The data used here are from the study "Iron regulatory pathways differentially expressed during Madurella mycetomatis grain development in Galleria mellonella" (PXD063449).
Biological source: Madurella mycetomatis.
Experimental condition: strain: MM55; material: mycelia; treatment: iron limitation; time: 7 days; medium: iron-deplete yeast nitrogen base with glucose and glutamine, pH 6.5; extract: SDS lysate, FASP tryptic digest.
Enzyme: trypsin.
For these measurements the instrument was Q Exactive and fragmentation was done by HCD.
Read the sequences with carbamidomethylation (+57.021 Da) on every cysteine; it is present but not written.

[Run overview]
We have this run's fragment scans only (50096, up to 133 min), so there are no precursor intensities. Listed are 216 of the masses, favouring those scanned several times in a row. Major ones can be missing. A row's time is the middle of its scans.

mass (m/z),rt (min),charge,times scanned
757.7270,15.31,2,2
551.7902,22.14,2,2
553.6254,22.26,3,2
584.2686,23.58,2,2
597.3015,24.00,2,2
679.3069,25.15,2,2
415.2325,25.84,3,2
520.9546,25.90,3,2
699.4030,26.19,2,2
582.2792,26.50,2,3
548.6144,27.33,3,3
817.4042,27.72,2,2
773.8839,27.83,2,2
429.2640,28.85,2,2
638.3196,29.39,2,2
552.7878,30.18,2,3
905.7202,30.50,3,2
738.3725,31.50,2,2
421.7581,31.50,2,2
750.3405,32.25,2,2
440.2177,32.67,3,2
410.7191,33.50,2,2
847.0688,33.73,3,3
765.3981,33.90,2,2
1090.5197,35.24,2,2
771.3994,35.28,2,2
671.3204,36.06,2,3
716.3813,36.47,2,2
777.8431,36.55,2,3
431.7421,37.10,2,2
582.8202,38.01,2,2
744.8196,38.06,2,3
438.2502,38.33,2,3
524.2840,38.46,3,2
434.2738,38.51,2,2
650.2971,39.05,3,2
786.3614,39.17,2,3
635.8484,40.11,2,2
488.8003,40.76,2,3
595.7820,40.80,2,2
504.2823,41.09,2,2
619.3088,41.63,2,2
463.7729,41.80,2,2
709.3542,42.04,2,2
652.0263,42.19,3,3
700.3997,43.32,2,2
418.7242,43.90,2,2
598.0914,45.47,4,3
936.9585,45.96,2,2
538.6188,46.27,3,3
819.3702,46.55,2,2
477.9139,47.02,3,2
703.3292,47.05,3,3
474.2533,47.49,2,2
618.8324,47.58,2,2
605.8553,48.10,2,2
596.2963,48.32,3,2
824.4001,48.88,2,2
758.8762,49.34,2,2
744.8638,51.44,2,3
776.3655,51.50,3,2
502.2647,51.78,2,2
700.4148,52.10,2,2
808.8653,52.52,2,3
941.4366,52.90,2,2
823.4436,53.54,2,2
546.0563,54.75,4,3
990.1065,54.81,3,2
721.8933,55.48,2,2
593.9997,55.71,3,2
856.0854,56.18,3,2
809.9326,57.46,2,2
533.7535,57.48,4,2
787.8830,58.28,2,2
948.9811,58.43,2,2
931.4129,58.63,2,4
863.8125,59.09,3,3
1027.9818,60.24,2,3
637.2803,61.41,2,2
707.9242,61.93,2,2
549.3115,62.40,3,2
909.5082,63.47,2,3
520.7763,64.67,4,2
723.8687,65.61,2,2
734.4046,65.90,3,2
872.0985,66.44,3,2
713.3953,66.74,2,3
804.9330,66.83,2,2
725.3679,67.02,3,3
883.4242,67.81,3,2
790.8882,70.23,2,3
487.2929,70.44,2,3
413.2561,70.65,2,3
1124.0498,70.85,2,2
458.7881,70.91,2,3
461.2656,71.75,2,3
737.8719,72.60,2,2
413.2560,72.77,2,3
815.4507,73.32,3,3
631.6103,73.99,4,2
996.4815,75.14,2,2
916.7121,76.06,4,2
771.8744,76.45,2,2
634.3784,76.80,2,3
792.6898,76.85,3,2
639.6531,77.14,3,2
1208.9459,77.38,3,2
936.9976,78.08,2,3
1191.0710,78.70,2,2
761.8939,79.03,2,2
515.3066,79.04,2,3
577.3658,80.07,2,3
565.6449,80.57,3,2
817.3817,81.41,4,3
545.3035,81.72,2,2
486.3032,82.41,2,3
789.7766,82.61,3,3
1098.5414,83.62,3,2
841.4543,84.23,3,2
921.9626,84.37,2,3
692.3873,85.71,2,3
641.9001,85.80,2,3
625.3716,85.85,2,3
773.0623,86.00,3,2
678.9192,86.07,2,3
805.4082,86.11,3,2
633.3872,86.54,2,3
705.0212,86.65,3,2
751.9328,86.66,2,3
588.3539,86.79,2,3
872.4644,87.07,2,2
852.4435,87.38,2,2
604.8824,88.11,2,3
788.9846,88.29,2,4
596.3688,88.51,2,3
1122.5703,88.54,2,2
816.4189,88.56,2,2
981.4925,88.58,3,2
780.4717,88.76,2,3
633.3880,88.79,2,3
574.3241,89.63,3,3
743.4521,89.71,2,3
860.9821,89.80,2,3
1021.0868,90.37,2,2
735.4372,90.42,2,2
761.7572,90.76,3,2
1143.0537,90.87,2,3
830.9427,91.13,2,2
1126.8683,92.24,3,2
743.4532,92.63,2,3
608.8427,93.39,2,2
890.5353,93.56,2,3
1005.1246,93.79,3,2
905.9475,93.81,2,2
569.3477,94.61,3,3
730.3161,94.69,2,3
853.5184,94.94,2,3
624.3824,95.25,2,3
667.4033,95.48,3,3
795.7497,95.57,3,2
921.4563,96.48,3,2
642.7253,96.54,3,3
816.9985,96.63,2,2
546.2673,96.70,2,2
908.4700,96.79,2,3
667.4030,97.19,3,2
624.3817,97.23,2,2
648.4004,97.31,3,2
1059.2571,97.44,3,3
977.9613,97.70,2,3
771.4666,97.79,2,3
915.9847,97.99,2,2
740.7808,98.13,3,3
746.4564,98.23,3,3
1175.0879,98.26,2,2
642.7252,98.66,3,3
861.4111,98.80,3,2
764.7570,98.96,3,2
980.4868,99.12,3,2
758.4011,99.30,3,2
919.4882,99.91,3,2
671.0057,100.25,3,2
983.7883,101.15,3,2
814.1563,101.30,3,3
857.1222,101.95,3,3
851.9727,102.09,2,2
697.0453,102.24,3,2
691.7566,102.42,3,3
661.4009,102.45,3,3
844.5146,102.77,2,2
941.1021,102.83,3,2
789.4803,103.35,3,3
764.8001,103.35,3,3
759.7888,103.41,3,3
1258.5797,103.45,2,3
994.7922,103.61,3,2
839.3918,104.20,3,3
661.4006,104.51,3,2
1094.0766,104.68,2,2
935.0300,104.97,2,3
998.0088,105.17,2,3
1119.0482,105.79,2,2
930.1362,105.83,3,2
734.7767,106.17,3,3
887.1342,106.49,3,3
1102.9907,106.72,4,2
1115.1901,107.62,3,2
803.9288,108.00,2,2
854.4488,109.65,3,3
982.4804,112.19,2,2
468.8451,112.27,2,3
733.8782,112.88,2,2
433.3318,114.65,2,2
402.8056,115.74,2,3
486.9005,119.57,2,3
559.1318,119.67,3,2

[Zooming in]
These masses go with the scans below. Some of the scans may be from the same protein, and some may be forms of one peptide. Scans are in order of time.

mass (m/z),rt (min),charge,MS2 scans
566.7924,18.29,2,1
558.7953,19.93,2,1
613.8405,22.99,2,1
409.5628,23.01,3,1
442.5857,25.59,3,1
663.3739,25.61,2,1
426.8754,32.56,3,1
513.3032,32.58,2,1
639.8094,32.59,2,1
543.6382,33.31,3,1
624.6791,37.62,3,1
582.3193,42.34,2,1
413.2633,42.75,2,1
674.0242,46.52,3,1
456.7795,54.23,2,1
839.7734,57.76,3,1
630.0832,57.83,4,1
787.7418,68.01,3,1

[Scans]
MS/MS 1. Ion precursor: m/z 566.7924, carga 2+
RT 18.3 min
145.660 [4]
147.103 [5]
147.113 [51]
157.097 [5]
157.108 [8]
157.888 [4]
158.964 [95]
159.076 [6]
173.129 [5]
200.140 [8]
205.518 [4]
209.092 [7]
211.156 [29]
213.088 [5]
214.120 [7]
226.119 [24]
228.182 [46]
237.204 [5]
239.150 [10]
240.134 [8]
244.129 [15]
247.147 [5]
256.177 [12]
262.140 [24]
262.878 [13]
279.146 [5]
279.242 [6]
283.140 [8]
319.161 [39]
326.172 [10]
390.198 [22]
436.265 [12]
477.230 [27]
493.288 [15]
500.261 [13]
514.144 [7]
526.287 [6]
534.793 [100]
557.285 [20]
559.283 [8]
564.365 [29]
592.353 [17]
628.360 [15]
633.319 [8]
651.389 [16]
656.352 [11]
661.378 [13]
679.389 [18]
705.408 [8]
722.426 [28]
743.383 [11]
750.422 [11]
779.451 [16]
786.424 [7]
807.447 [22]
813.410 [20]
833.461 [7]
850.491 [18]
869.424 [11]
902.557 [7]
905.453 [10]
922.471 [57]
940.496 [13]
Likeliest peptide: RVPM(+15.99)GVSAGDK (0.99)
Source protein: 10 kDa heat shock protein, mitochondrial (MMYC01_200916, A0A175WF15)
Annotation: 147.113 [y1], 228.182 [a2], 239.150 [b2-NH3], 244.129 [y2-H2O], 256.177 [b2], 262.140 [y2], 279.146 [b5(2+)], 319.161 [y3], 390.198 [y4], 436.265 [b4-CH4SO], 477.230 [y5], 493.288 [b5-CH4SO], 500.261 [b4], 534.793 [precursor-CH4SO(2+)], 557.285 [b5], 592.353 [b6-CH4SO], 628.360 [a6], 633.319 [y7], 656.352 [b6], 679.389 [b7-CH4SO], 743.383 [b7], 750.422 [b8-CH4SO], 807.447 [b9-CH4SO], 813.410 [y9-CH4SO], 922.471 [b10-CH4SO]

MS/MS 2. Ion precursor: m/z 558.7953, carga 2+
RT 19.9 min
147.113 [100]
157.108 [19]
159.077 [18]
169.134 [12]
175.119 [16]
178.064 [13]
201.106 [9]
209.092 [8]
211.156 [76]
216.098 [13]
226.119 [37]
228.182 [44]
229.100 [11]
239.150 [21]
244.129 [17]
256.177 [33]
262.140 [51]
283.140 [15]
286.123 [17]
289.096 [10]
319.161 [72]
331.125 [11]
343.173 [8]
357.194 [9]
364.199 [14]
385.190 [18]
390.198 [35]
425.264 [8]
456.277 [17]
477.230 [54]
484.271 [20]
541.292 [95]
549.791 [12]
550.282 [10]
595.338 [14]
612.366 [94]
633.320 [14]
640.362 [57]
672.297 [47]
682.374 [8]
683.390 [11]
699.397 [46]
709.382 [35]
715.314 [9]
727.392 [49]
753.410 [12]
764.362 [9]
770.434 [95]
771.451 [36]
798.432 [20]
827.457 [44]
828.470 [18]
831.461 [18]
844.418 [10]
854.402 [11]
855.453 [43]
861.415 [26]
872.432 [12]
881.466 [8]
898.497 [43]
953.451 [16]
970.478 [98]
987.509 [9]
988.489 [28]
Relative to scan 1, the neutral mass is about 15.99 Da lighter. Shared peaks include scan 1's b2, y1, y2, y3, y4, y5 and y7. Shifted by that mass: scan 1's b4 to 484.271, b5 to 541.292, b6 to 640.362, b7 to 727.392.
Likeliest peptide: RVPMGVSAGDK (0.99)
Source protein: 10 kDa heat shock protein, mitochondrial (MMYC01_200916, A0A175WF15)
Annotation: 147.113 [y1], 159.077 [int(SA)], 201.106 [int(PM-CO)], 216.098 [int(SAG)], 228.182 [a2], 229.100 [int(PM)], 239.150 [b2-NH3], 244.129 [y2-H2O], 256.177 [b2], 262.140 [y2], 286.123 [int(PMG)], 319.161 [y3], 331.125 [int(SAGD)], 364.199 [b7(2+)], 385.190 [int(VPMG)], 390.198 [y4], 456.277 [a4], 477.230 [y5], 484.271 [b4], 541.292 [b5], 549.791 [precursor-H2O(2+)], 550.282 [precursor-NH3(2+)], 612.366 [a6], 633.320 [y7], 640.362 [b6], 699.397 [a7], 709.382 [b7-H2O], 727.392 [b7], 764.362 [y8], 770.434 [a8], 798.432 [b8], 827.457 [a9], 855.453 [b9], 861.415 [y9], 953.451 [b10-NH3], 970.478 [b10]

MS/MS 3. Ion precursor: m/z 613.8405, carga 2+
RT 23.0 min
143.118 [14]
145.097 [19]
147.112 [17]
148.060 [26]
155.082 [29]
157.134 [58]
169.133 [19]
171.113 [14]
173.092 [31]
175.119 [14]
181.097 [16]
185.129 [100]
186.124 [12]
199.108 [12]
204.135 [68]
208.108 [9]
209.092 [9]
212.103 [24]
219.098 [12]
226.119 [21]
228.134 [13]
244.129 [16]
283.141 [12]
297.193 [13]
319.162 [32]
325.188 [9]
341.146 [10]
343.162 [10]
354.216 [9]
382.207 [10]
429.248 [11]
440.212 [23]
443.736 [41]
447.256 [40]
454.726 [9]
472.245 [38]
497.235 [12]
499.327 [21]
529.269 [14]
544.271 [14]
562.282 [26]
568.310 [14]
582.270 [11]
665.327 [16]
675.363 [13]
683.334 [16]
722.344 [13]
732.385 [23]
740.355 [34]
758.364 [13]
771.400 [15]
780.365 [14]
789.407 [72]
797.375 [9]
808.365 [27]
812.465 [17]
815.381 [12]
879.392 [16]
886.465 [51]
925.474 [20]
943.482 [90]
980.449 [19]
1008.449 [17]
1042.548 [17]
Likeliest peptide: LAVGPGGLDKDGK (0.99)
Source protein: 10 kDa heat shock protein, mitochondrial (MMYC01_200916, A0A175WF15)
Annotation: 143.118 [int(AV-CO)], 147.112 [y1], 155.082 [int(GP)], 157.134 [a2], 171.113 [int(AV)], 185.129 [b2], 186.124 [y2-H2O], 204.135 [y2], 212.103 [int(GPG)], 228.134 [int(AVG)], 244.129 [int(DK)], 319.162 [y3], 325.188 [int(AVGP)], 343.162 [int(GGLD)], 429.248 [y4-H2O], 440.212 [int(PGGLD)], 443.736 [y9(2+)], 447.256 [y4], 472.245 [y10(2+)], 544.271 [y5-H2O], 562.282 [y5], 568.310 [int(PGGLDK)], 675.363 [y6], 732.385 [y7], 771.400 [y8-H2O], 789.407 [y8], 886.465 [y9], 925.474 [y10-H2O], 943.482 [y10], 1042.548 [y11]

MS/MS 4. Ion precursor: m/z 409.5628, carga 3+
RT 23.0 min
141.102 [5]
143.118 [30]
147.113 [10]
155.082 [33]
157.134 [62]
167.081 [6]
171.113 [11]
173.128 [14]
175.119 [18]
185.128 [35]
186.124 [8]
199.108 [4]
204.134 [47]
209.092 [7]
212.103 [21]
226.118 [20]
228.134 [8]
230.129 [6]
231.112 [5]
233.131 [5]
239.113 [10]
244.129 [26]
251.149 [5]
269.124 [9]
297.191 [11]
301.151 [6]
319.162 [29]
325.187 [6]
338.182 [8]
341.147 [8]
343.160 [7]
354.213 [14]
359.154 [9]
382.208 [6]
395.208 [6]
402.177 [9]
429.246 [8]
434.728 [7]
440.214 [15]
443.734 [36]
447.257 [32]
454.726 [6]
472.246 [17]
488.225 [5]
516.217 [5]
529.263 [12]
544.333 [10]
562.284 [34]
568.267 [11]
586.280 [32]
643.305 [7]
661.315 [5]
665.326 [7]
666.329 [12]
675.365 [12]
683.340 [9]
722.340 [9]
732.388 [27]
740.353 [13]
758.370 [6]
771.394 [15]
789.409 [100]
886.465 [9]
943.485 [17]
The same neutral mass as scan 3, at another charge and at about the same time. Recurring here: that scan's y5, y6, y7, y8, y9, y9(2+), y10 and y10(2+).
Likeliest peptide: LAVGPGGLDKDGK (0.99)
Source protein: 10 kDa heat shock protein, mitochondrial (MMYC01_200916, A0A175WF15)
Annotation: 143.118 [int(AV-CO)], 147.113 [y1], 155.082 [int(GP)], 157.134 [a2], 171.113 [int(AV)], 185.128 [b2], 186.124 [y2-H2O], 204.134 [y2], 212.103 [int(GPG)], 228.134 [int(AVG)], 244.129 [int(DK)], 269.124 [int(GPGG)], 301.151 [y3-H2O], 319.162 [y3], 325.187 [int(AVGP)], 343.160 [int(GGLD)], 359.154 [int(DKD)], 395.208 [y8(2+)], 429.246 [y4-H2O], 434.728 [y9-H2O(2+)], 440.214 [int(PGGLD)], 443.734 [y9(2+)], 447.257 [y4], 472.246 [y10(2+)], 562.284 [y5], 675.365 [y6], 732.388 [y7], 771.394 [y8-H2O], 789.409 [y8], 886.465 [y9], 943.485 [y10]

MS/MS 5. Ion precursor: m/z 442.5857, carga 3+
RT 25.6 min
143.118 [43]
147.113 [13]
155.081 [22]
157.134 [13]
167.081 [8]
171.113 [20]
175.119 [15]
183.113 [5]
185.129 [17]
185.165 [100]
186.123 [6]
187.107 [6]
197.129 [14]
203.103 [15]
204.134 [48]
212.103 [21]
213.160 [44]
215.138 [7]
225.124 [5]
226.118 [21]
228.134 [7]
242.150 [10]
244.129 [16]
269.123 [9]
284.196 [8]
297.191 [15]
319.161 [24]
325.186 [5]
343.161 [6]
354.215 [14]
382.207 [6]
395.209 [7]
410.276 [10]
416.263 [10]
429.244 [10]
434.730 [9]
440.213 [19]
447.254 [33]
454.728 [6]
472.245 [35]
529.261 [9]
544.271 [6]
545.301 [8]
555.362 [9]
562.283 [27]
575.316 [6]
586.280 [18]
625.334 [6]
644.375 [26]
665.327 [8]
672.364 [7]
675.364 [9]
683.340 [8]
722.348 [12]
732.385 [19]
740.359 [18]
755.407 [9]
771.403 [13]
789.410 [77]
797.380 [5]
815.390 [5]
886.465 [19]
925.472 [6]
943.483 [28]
Compared with scan 4, the neutral mass is about 99.07 Da heavier. Recurring here: scan 4's y5, y6, y7, y8, y8(2+), y9, y10 and y10(2+). Moved by the same mass: scan 4's b2 to 284.196 (b3 here).
Likeliest peptide: VLAVGPGGLDKDGK (0.99)
Source protein: 10 kDa heat shock protein, mitochondrial (MMYC01_200916, A0A175WF15)
Annotation: 143.118 [int(AV-CO)], 147.113 [y1], 155.081 [int(GP)], 157.134 [int(LA-CO)], 171.113 [int(AV)], 185.129 [int(LA)], 185.165 [a2], 186.123 [y2-H2O], 187.107 [y2-NH3], 204.134 [y2], 212.103 [int(GPG)], 213.160 [b2], 228.134 [int(AVG)], 244.129 [int(DK)], 269.123 [int(GPGG)], 284.196 [b3], 319.161 [y3], 325.186 [int(AVGP)], 343.161 [int(GGLD)], 395.209 [y8(2+)], 429.244 [y4-H2O], 434.730 [y9-H2O(2+)], 440.213 [int(PGGLD)], 447.254 [y4], 472.245 [y10(2+)], 544.271 [y5-H2O], 562.283 [y5], 675.364 [y6], 732.385 [y7], 771.403 [y8-H2O], 789.410 [y8], 886.465 [y9], 925.472 [y10-H2O], 943.483 [y10]

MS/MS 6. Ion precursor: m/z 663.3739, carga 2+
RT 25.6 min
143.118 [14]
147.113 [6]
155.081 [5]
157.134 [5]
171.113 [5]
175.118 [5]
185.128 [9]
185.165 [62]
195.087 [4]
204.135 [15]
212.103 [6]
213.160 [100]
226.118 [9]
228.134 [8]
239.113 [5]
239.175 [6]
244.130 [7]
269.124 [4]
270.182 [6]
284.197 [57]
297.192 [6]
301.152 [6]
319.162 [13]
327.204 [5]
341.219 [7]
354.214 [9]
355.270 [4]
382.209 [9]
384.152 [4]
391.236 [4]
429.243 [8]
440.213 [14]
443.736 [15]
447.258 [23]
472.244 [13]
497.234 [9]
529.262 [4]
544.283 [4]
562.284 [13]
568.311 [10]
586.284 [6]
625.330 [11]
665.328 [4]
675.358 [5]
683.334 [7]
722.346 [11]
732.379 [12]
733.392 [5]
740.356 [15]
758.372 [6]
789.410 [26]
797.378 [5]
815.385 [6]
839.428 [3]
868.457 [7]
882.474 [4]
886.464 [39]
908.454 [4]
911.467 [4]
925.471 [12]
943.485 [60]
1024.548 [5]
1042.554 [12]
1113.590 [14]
Same neutral mass as scan 5, in a different charge state and at about the same time. Shared peaks include that scan's y2, y3, y4, y5, y8, y9, y10 and y10(2+).
Likeliest peptide: VLAVGPGGLDKDGK (0.99)
Source protein: 10 kDa heat shock protein, mitochondrial (MMYC01_200916, A0A175WF15)
Annotation: 143.118 [int(AV-CO)], 147.113 [y1], 155.081 [int(GP)], 157.134 [int(LA-CO)], 171.113 [int(AV)], 185.128 [int(LA)], 185.165 [a2], 204.135 [y2], 212.103 [int(GPG)], 213.160 [b2], 228.134 [int(AVG)], 244.130 [int(DK)], 269.124 [int(GPGG)], 284.197 [b3], 301.152 [y3-H2O], 319.162 [y3], 341.219 [int(LAVG)], 429.243 [y4-H2O], 440.213 [int(PGGLD)], 443.736 [y9(2+)], 447.258 [y4], 472.244 [y10(2+)], 562.284 [y5], 568.311 [int(PGGLDK)], 789.410 [y8], 868.457 [y9-H2O], 886.464 [y9], 925.471 [y10-H2O], 943.485 [y10], 1024.548 [y11-H2O], 1042.554 [y11], 1113.590 [y12]

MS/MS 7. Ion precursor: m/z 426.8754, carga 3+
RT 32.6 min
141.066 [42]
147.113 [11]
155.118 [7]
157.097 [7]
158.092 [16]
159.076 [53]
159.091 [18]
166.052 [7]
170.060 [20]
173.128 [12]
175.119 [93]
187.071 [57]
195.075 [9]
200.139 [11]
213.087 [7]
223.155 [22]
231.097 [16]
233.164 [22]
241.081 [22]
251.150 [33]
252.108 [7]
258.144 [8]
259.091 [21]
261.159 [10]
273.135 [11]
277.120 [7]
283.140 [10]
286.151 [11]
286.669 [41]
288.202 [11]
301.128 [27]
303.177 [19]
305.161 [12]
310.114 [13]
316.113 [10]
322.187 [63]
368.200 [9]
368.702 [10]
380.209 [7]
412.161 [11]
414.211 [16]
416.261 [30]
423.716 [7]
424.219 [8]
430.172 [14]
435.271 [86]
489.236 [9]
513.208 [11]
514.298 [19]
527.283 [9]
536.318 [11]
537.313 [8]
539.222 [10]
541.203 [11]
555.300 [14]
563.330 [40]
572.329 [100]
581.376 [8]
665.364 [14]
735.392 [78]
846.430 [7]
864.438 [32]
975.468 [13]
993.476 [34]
Likeliest peptide: VGEEEYHLFR (0.99)
Source protein: 10 kDa heat shock protein, mitochondrial (MMYC01_200916, A0A175WF15)
Annotation: 157.097 [b2], 158.092 [y1-NH3], 159.076 [int(GE-CO)], 175.119 [y1], 187.071 [int(GE)], 223.155 [int(HL-CO)], 231.097 [int(EE-CO)], 233.164 [int(LF-CO)], 241.081 [int(EE-H2O)], 251.150 [int(HL)], 258.144 [a3], 259.091 [int(EE)], 261.159 [int(LF)], 273.135 [int(YH-CO)], 286.669 [y4(2+)], 301.128 [int(YH)], 305.161 [y2-NH3], 316.113 [int(GEE)], 322.187 [y2], 368.200 [y5(2+)], 412.161 [int(EYH-H2O)], 414.211 [int(YHL)], 423.716 [y6-H2O(2+)], 430.172 [int(EYH)], 435.271 [y3], 555.300 [y4-NH3], 572.329 [y4], 735.392 [y5], 846.430 [y6-H2O], 864.438 [y6], 975.468 [y7-H2O], 993.476 [y7]

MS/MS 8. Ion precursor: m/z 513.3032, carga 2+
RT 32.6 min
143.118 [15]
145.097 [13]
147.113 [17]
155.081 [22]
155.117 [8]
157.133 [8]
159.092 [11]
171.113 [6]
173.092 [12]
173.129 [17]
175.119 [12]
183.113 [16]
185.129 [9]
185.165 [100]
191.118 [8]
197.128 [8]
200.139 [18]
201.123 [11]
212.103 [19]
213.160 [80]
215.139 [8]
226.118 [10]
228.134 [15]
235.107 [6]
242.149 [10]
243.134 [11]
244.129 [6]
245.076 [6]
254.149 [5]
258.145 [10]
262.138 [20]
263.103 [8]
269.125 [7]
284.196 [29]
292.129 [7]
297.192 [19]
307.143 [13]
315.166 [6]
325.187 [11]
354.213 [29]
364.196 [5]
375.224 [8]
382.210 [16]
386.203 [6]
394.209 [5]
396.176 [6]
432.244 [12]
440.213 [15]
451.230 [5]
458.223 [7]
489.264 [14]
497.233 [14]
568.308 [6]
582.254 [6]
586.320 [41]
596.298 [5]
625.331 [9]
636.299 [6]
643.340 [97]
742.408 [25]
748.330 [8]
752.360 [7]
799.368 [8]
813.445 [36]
Compared with scan 6, the neutral mass is about 300.14 Da lighter. Recurring here: scan 6's b2, b3 and y1. Moved by the same mass: scan 6's y5 to 262.138 (y2 here), y8 to 489.264 (y5 here), y9 to 586.320 (y6 here), y10 to 643.340 (y7 here), y11 to 742.408 (y8 here).
Likeliest peptide: VLAVGPGGLDK (0.99)
Source protein: 10 kDa heat shock protein, mitochondrial (MMYC01_200916, A0A175WF15)
Annotation: 143.118 [int(AV-CO)], 147.113 [y1], 155.081 [int(GP)], 157.133 [int(LA-CO)], 171.113 [int(AV)], 185.129 [int(LA)], 185.165 [a2], 212.103 [int(GPG)], 213.160 [b2], 228.134 [int(AVG)], 244.129 [y2-H2O], 254.149 [int(VGP)], 262.138 [y2], 269.125 [int(GPGG)], 284.196 [b3], 325.187 [int(AVGP)], 375.224 [y3], 432.244 [y4], 440.213 [int(PGGLD)], 489.264 [y5], 568.308 [y6-H2O], 586.320 [y6], 625.331 [y7-H2O], 643.340 [y7], 742.408 [y8], 813.445 [y9]

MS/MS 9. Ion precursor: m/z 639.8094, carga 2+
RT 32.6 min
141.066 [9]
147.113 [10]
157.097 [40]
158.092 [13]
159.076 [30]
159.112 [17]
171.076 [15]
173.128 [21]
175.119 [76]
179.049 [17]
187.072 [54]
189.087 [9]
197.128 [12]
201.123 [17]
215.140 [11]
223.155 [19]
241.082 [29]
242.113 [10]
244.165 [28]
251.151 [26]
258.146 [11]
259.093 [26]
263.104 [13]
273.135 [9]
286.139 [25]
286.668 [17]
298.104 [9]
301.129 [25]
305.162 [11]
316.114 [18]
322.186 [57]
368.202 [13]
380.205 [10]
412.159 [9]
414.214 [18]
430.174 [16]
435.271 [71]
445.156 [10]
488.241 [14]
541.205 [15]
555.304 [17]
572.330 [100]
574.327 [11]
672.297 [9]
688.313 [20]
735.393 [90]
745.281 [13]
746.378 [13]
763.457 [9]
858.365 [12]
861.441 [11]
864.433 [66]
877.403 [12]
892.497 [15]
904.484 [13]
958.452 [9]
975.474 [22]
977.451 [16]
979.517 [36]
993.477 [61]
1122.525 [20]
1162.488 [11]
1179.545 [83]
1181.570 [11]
Same neutral mass as scan 7, at another charge and at about the same time. Recurring here: that scan's y1, y2, y3, y4, y5, y5(2+), y6 and y7.
Likeliest peptide: VGEEEYHLFR (0.99)
Source protein: 10 kDa heat shock protein, mitochondrial (MMYC01_200916, A0A175WF15)
Annotation: 157.097 [b2], 158.092 [y1-NH3], 159.076 [int(GE-CO)], 175.119 [y1], 187.072 [int(GE)], 223.155 [int(HL-CO)], 241.082 [int(EE-H2O)], 251.151 [int(HL)], 258.146 [a3], 259.093 [int(EE)], 273.135 [int(YH-CO)], 286.139 [b3], 298.104 [int(GEE-H2O)], 301.129 [int(YH)], 305.162 [y2-NH3], 316.114 [int(GEE)], 322.186 [y2], 368.202 [y5(2+)], 412.159 [int(EYH-H2O)], 414.214 [int(YHL)], 430.174 [int(EYH)], 435.271 [y3], 445.156 [int(GEEE)], 488.241 [y7-H2O(2+)], 555.304 [y4-NH3], 572.330 [y4], 735.393 [y5], 864.433 [y6], 975.474 [y7-H2O], 993.477 [y7], 1122.525 [y8], 1179.545 [y9]

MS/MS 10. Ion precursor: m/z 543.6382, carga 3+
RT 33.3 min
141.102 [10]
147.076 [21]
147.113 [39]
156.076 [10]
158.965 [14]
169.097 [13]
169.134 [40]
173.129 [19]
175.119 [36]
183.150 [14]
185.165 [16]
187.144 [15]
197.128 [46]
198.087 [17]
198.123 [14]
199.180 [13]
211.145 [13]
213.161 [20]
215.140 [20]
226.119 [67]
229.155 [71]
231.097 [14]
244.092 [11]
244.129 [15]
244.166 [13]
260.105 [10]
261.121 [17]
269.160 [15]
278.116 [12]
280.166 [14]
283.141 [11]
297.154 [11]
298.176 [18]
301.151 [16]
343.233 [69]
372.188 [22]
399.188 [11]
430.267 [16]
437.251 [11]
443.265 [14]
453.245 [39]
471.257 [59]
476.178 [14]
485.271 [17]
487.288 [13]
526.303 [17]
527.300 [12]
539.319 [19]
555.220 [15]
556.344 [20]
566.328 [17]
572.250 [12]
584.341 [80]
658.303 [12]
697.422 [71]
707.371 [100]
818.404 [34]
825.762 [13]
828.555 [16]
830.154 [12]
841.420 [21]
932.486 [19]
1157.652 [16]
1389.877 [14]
Likeliest peptide: AGDKVLIPQYGGSPVK (0.99)
Source protein: 10 kDa heat shock protein, mitochondrial (MMYC01_200916, A0A175WF15)
Annotation: 147.113 [y1], 169.134 [int(PV-CO)], 183.150 [int(IP-CO)], 185.165 [int(VL-CO)], 197.128 [int(PV)], 198.123 [int(PQ-CO)], 211.145 [int(IP)], 213.161 [int(VL)], 226.119 [int(PQ)], 229.155 [y2-NH3], 244.092 [b3], 244.129 [int(DK)], 278.116 [int(YGG)], 301.151 [int(GDK)], 343.233 [y3], 372.188 [b4], 430.267 [y4], 443.265 [a5], 453.245 [b5-H2O], 471.257 [b5], 487.288 [y5], 526.303 [y6-H2O], 556.344 [a6], 566.328 [b6-H2O], 584.341 [b6], 697.422 [b7], 707.371 [y7], 818.404 [y8-NH3], 932.486 [y9]

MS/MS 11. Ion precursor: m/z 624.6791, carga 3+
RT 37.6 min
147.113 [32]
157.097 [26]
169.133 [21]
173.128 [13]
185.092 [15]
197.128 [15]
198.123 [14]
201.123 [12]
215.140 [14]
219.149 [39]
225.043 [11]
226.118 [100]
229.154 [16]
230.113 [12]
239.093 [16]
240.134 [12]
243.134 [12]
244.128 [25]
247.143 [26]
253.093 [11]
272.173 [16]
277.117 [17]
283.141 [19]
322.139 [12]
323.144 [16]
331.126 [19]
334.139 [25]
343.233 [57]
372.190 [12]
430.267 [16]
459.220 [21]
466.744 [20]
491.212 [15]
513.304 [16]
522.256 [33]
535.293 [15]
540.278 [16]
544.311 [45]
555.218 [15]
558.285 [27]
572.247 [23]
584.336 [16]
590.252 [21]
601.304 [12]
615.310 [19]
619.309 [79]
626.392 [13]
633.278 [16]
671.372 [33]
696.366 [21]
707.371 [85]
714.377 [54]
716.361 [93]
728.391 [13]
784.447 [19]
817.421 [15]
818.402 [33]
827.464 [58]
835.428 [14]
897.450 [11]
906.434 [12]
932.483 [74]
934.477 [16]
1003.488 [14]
Compared with scan 10, this peptide measures about 243.12 Da heavier. Shared peaks include that scan's y1, y3, y4, y7 and y9. Shifted by that mass: that scan's b4 to 615.310 (b7 here), b5 to 714.377 (b8 here), b6 to 827.464 (b9 here).
Likeliest peptide: GVSAGDKVLIPQYGGSPVK (0.99)
Source protein: 10 kDa heat shock protein, mitochondrial (MMYC01_200916, A0A175WF15)
Annotation: 147.113 [y1], 157.097 [b2], 169.133 [int(PV-CO)], 185.092 [int(SP)], 197.128 [int(PV)], 226.118 [b3-H2O], 229.154 [y2-NH3], 244.128 [b3], 331.126 [int(SAGD)], 343.233 [y3], 372.190 [b5], 430.267 [y4], 466.744 [y9(2+)], 544.311 [y6], 615.310 [b7], 696.366 [b8-H2O], 707.371 [y7], 714.377 [b8], 817.421 [y8-H2O], 818.402 [y8-NH3], 827.464 [b9], 835.428 [y8], 932.483 [y9]

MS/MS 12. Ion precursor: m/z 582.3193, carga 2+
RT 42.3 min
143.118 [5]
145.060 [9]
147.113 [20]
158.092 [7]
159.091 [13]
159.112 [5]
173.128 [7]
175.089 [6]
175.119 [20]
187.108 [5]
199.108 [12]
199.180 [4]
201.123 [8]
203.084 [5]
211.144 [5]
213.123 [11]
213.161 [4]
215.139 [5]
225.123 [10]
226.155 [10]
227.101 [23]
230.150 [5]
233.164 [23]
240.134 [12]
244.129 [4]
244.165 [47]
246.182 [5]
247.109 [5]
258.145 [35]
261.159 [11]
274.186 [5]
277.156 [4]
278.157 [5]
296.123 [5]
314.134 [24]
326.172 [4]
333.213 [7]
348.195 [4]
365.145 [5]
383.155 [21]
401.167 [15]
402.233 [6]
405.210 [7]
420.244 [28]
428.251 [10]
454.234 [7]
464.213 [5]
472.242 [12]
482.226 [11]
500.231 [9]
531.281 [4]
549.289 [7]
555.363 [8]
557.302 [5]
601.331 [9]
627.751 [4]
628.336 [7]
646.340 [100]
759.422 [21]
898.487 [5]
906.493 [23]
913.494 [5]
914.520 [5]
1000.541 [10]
Likeliest peptide: SGIFLPESSVK (0.99)
Source protein: 10 kDa heat shock protein, mitochondrial (MMYC01_200916, A0A175WF15)
Annotation: 145.060 [b2], 147.113 [y1], 230.150 [a3], 240.134 [b3-H2O], 246.182 [y2], 258.145 [b3], 296.123 [int(PES-H2O)], 314.134 [int(PES)], 333.213 [y3], 401.167 [int(PESS)], 402.233 [y4-H2O], 405.210 [b4], 420.244 [y4], 500.231 [int(PESSV)], 531.281 [y5-H2O], 549.289 [y5], 628.336 [y6-H2O], 646.340 [y6], 759.422 [y7], 906.493 [y8]

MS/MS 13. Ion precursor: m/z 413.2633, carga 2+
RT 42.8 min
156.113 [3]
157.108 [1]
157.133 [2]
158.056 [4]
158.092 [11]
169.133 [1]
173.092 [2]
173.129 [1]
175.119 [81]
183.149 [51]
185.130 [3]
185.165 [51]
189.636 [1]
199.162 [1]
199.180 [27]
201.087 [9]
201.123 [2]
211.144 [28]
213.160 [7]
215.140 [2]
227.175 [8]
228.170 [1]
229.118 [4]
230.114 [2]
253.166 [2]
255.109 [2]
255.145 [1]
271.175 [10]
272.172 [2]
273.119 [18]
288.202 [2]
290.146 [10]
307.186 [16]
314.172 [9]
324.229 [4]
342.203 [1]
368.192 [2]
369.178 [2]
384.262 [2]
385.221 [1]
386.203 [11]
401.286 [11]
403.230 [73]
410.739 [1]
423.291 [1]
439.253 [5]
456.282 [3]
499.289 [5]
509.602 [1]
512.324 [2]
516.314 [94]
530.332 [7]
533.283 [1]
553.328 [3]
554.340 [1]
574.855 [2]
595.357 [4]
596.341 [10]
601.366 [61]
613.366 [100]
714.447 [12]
Likeliest peptide: LVPLLDR (0.99)
Source protein: 10 kDa heat shock protein, mitochondrial (MMYC01_200916, A0A175WF15)
Annotation: 157.108 [y1-H2O], 158.092 [y1-NH3], 175.119 [y1], 183.149 [int(PL-CO)], 185.165 [a2], 199.180 [int(LL-CO)], 201.123 [int(LD-CO)], 211.144 [int(PL)], 213.160 [b2], 227.175 [int(LL)], 229.118 [int(LD)], 273.119 [y2-NH3], 290.146 [y2], 307.186 [y5(2+)], 324.229 [int(PLL)], 342.203 [int(LLD)], 385.221 [y3-H2O], 386.203 [y3-NH3], 403.230 [y3], 439.253 [int(PLLD)], 499.289 [y4-NH3], 516.314 [y4], 595.357 [y5-H2O], 596.341 [y5-NH3], 613.366 [y5]

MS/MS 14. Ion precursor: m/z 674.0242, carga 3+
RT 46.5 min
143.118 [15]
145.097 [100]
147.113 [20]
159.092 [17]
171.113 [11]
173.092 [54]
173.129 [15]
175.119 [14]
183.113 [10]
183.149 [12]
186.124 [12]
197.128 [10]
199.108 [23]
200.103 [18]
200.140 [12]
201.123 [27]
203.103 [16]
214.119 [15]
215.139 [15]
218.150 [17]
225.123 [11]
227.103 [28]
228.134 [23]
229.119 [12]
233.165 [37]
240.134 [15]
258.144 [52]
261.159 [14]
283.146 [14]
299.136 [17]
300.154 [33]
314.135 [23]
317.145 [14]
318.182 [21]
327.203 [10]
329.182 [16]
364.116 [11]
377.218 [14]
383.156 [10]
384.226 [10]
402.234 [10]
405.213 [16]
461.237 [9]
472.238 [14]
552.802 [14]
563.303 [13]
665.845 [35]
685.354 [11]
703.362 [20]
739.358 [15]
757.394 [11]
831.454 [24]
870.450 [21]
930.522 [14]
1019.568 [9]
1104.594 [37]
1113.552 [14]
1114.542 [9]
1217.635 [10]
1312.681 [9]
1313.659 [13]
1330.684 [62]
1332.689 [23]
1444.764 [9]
Likeliest peptide: TASGIFLPESSVKELNEAK (0.99)
Source protein: 10 kDa heat shock protein, mitochondrial (MMYC01_200916, A0A175WF15)
Annotation: 143.118 [int(GI-CO)], 145.097 [a2], 147.113 [y1], 171.113 [int(GI)], 173.092 [b2], 199.108 [int(PE-CO)], 200.140 [y2-H2O], 201.123 [y2-NH3], 218.150 [y2], 227.103 [int(PE)], 228.134 [int(LN)], 233.165 [int(IF-CO)], 240.134 [int(KE-H2O)], 258.144 [int(KE)], 261.159 [int(IF)], 299.136 [b4-H2O], 314.135 [int(PES)], 317.145 [b4], 318.182 [int(GIF)], 329.182 [y3-H2O], 402.234 [int(SSVK)], 405.213 [int(SGIF)], 461.237 [y4], 552.802 [y10(2+)], 665.845 [y12(2+)], 685.354 [y6-H2O], 703.362 [y6], 831.454 [y7], 930.522 [y8], 1104.594 [y10], 1312.681 [y12-H2O], 1313.659 [y12-NH3], 1330.684 [y12]

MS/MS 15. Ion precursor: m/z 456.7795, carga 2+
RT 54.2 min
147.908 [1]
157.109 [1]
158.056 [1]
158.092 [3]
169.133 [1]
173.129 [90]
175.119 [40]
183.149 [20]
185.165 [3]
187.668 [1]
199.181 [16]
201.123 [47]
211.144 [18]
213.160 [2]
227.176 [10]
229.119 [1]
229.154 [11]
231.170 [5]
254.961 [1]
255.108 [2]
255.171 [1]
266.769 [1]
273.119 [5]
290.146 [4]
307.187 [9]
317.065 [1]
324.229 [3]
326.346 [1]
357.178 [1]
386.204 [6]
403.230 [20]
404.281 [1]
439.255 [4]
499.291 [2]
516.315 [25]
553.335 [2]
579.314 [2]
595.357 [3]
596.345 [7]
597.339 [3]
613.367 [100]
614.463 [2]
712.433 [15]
Against scan 13, this peptide measures about 87.03 Da heavier. Shared peaks include that scan's y1, y2, y3, y4, y5 and y5(2+).
Likeliest peptide: SLVPLLDR (0.99)
Source protein: 10 kDa heat shock protein, mitochondrial (MMYC01_200916, A0A175WF15)
Annotation: 157.109 [y1-H2O], 158.092 [y1-NH3], 173.129 [a2], 175.119 [y1], 183.149 [int(PL-CO)], 185.165 [int(LV-CO)], 199.181 [int(LL-CO)], 201.123 [b2], 211.144 [int(PL)], 213.160 [int(LV)], 227.176 [int(LL)], 229.119 [int(LD)], 273.119 [y2-NH3], 290.146 [y2], 307.187 [y5(2+)], 324.229 [int(PLL)], 386.204 [y3-NH3], 403.230 [y3], 439.255 [int(PLLD)], 499.291 [y4-NH3], 516.315 [y4], 595.357 [y5-H2O], 596.345 [y5-NH3], 613.367 [y5], 712.433 [y6]

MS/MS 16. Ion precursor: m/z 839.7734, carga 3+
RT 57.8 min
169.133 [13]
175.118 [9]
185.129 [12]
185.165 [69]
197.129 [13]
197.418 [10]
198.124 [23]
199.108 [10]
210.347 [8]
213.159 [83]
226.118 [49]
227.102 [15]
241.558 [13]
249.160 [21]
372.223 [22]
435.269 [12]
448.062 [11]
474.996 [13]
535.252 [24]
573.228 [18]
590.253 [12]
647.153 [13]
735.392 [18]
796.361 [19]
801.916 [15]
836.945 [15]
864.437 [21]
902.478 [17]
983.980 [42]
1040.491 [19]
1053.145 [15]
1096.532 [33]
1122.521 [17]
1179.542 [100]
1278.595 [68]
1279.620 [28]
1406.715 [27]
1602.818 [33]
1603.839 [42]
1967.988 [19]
Compared with scan 7, the neutral mass is about 1238.69 Da heavier. Recurring here: scan 7's y1, y3, y5 and y6.
Likeliest peptide: VLIPQYGGSPVKVGEEEYHLFR (0.99)
Source protein: 10 kDa heat shock protein, mitochondrial (MMYC01_200916, A0A175WF15)
Annotation: 169.133 [int(PV-CO)], 175.118 [y1], 185.165 [a2], 197.129 [int(PV)], 198.124 [int(PQ-CO)], 213.159 [b2], 226.118 [int(PQ)], 435.269 [y3], 590.253 [int(PQYGGS)], 735.392 [y5], 801.916 [y13(2+)], 864.437 [y6], 983.980 [y17(2+)], 1096.532 [y19(2+)], 1122.521 [y8], 1179.542 [y9], 1278.595 [y10], 1406.715 [y11], 1602.818 [y13]

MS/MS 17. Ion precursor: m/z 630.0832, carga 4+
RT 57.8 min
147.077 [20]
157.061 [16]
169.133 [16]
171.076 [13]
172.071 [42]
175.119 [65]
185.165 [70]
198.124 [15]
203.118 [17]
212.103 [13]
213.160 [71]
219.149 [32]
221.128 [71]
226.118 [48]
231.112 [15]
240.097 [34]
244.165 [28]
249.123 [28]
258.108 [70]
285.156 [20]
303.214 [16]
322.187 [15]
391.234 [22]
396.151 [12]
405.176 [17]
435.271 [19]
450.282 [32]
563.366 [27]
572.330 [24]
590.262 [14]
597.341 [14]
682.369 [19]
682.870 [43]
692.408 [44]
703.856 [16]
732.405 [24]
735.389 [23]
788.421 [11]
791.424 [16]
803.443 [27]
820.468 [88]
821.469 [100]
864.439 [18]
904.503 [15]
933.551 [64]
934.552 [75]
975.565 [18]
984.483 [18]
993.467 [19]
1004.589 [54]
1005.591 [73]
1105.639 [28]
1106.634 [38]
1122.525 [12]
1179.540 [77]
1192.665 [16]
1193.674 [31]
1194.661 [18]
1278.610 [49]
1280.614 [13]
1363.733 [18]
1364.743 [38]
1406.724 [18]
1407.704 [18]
Same neutral mass as scan 16, in a different charge state and at about the same time. Recurring here: scan 16's b2, y1, y3, y5, y6, y8, y9 and y10.
Likeliest peptide: VLIPQYGGSPVKVGEEEYHLFR (0.99)
Source protein: 10 kDa heat shock protein, mitochondrial (MMYC01_200916, A0A175WF15)
Annotation: 175.119 [y1], 185.165 [a2], 213.160 [b2], 322.187 [y2], 435.271 [y3], 572.330 [y4], 703.856 [y11(2+)], 735.389 [y5], 864.439 [y6], 1122.525 [y8], 1179.540 [y9], 1278.610 [y10]

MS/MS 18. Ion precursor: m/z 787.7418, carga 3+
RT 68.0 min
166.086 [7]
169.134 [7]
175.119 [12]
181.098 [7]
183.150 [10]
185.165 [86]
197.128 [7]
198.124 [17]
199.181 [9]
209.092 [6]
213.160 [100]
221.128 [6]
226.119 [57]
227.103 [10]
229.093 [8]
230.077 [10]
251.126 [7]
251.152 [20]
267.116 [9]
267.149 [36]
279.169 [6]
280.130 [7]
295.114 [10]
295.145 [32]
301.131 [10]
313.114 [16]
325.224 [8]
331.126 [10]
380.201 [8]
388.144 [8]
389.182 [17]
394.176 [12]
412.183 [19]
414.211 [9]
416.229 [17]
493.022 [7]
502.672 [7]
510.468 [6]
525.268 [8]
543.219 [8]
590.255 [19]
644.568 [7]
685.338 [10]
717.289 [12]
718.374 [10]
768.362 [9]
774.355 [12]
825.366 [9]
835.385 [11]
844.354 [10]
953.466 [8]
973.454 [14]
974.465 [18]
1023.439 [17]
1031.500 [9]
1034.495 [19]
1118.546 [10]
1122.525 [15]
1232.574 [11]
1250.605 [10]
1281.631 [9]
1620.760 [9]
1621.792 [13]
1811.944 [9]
Against scan 16, the neutral mass is about 156.09 Da lighter. Recurring here: that scan's b2. Moved by the same mass: that scan's y3 to 279.169 (y2 here), y9 to 1023.439 (y8 here), y11 to 1250.605 (y10 here).
Likeliest peptide: VLIPQYGGSPVKVGEEEYHLF (0.90)
Source protein: 10 kDa heat shock protein, mitochondrial (MMYC01_200916, A0A175WF15)
Annotation: 166.086 [y1], 185.165 [a2], 213.160 [b2], 279.169 [y2], 325.224 [int(PVK)], 389.182 [int(PQY)], 414.211 [int(YHL)], 416.229 [y3], 590.255 [int(PQYGGS)], 1023.439 [y8], 1250.605 [y10]

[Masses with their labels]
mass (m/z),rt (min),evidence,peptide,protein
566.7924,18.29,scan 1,RVPM(+15.99)GVSAGDK,"10 kDa heat shock protein, mitochondrial (A0A175WF15)"
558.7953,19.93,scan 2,RVPMGVSAGDK,"10 kDa heat shock protein, mitochondrial (A0A175WF15)"
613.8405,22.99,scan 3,LAVGPGGLDKDGK,"10 kDa heat shock protein, mitochondrial (A0A175WF15)"
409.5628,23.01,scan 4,LAVGPGGLDKDGK,"10 kDa heat shock protein, mitochondrial (A0A175WF15)"
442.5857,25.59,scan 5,VLAVGPGGLDKDGK,"10 kDa heat shock protein, mitochondrial (A0A175WF15)"
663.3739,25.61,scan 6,VLAVGPGGLDKDGK,"10 kDa heat shock protein, mitochondrial (A0A175WF15)"
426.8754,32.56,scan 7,VGEEEYHLFR,"10 kDa heat shock protein, mitochondrial (A0A175WF15)"
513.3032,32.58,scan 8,VLAVGPGGLDK,"10 kDa heat shock protein, mitochondrial (A0A175WF15)"
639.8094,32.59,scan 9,VGEEEYHLFR,"10 kDa heat shock protein, mitochondrial (A0A175WF15)"
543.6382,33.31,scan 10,AGDKVLIPQYGGSPVK,"10 kDa heat shock protein, mitochondrial (A0A175WF15)"
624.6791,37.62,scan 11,GVSAGDKVLIPQYGGSPVK,"10 kDa heat shock protein, mitochondrial (A0A175WF15)"
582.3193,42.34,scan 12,SGIFLPESSVK,"10 kDa heat shock protein, mitochondrial (A0A175WF15)"
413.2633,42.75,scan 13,LVPLLDR,"10 kDa heat shock protein, mitochondrial (A0A175WF15)"
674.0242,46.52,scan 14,TASGIFLPESSVKELNEAK,"10 kDa heat shock protein, mitochondrial (A0A175WF15)"
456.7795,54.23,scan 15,SLVPLLDR,"10 kDa heat shock protein, mitochondrial (A0A175WF15)"
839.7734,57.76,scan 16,VLIPQYGGSPVKVGEEEYHLFR,"10 kDa heat shock protein, mitochondrial (A0A175WF15)"
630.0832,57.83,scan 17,VLIPQYGGSPVKVGEEEYHLFR,"10 kDa heat shock protein, mitochondrial (A0A175WF15)"
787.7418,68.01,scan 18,VLIPQYGGSPVKVGEEEYHLF,"10 kDa heat shock protein, mitochondrial (A0A175WF15)"

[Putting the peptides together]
- Scans 1, 2, 3, 4, 5, 6, 7, 8, 9, 10, 11, 12, 13, 14, 15, 16, 17 and 18: 13 peptides of 10 kDa heat shock protein, mitochondrial (MMYC01_200916, A0A175WF15). These scans cover residues 25-32 and 44-109 of its 119 residues.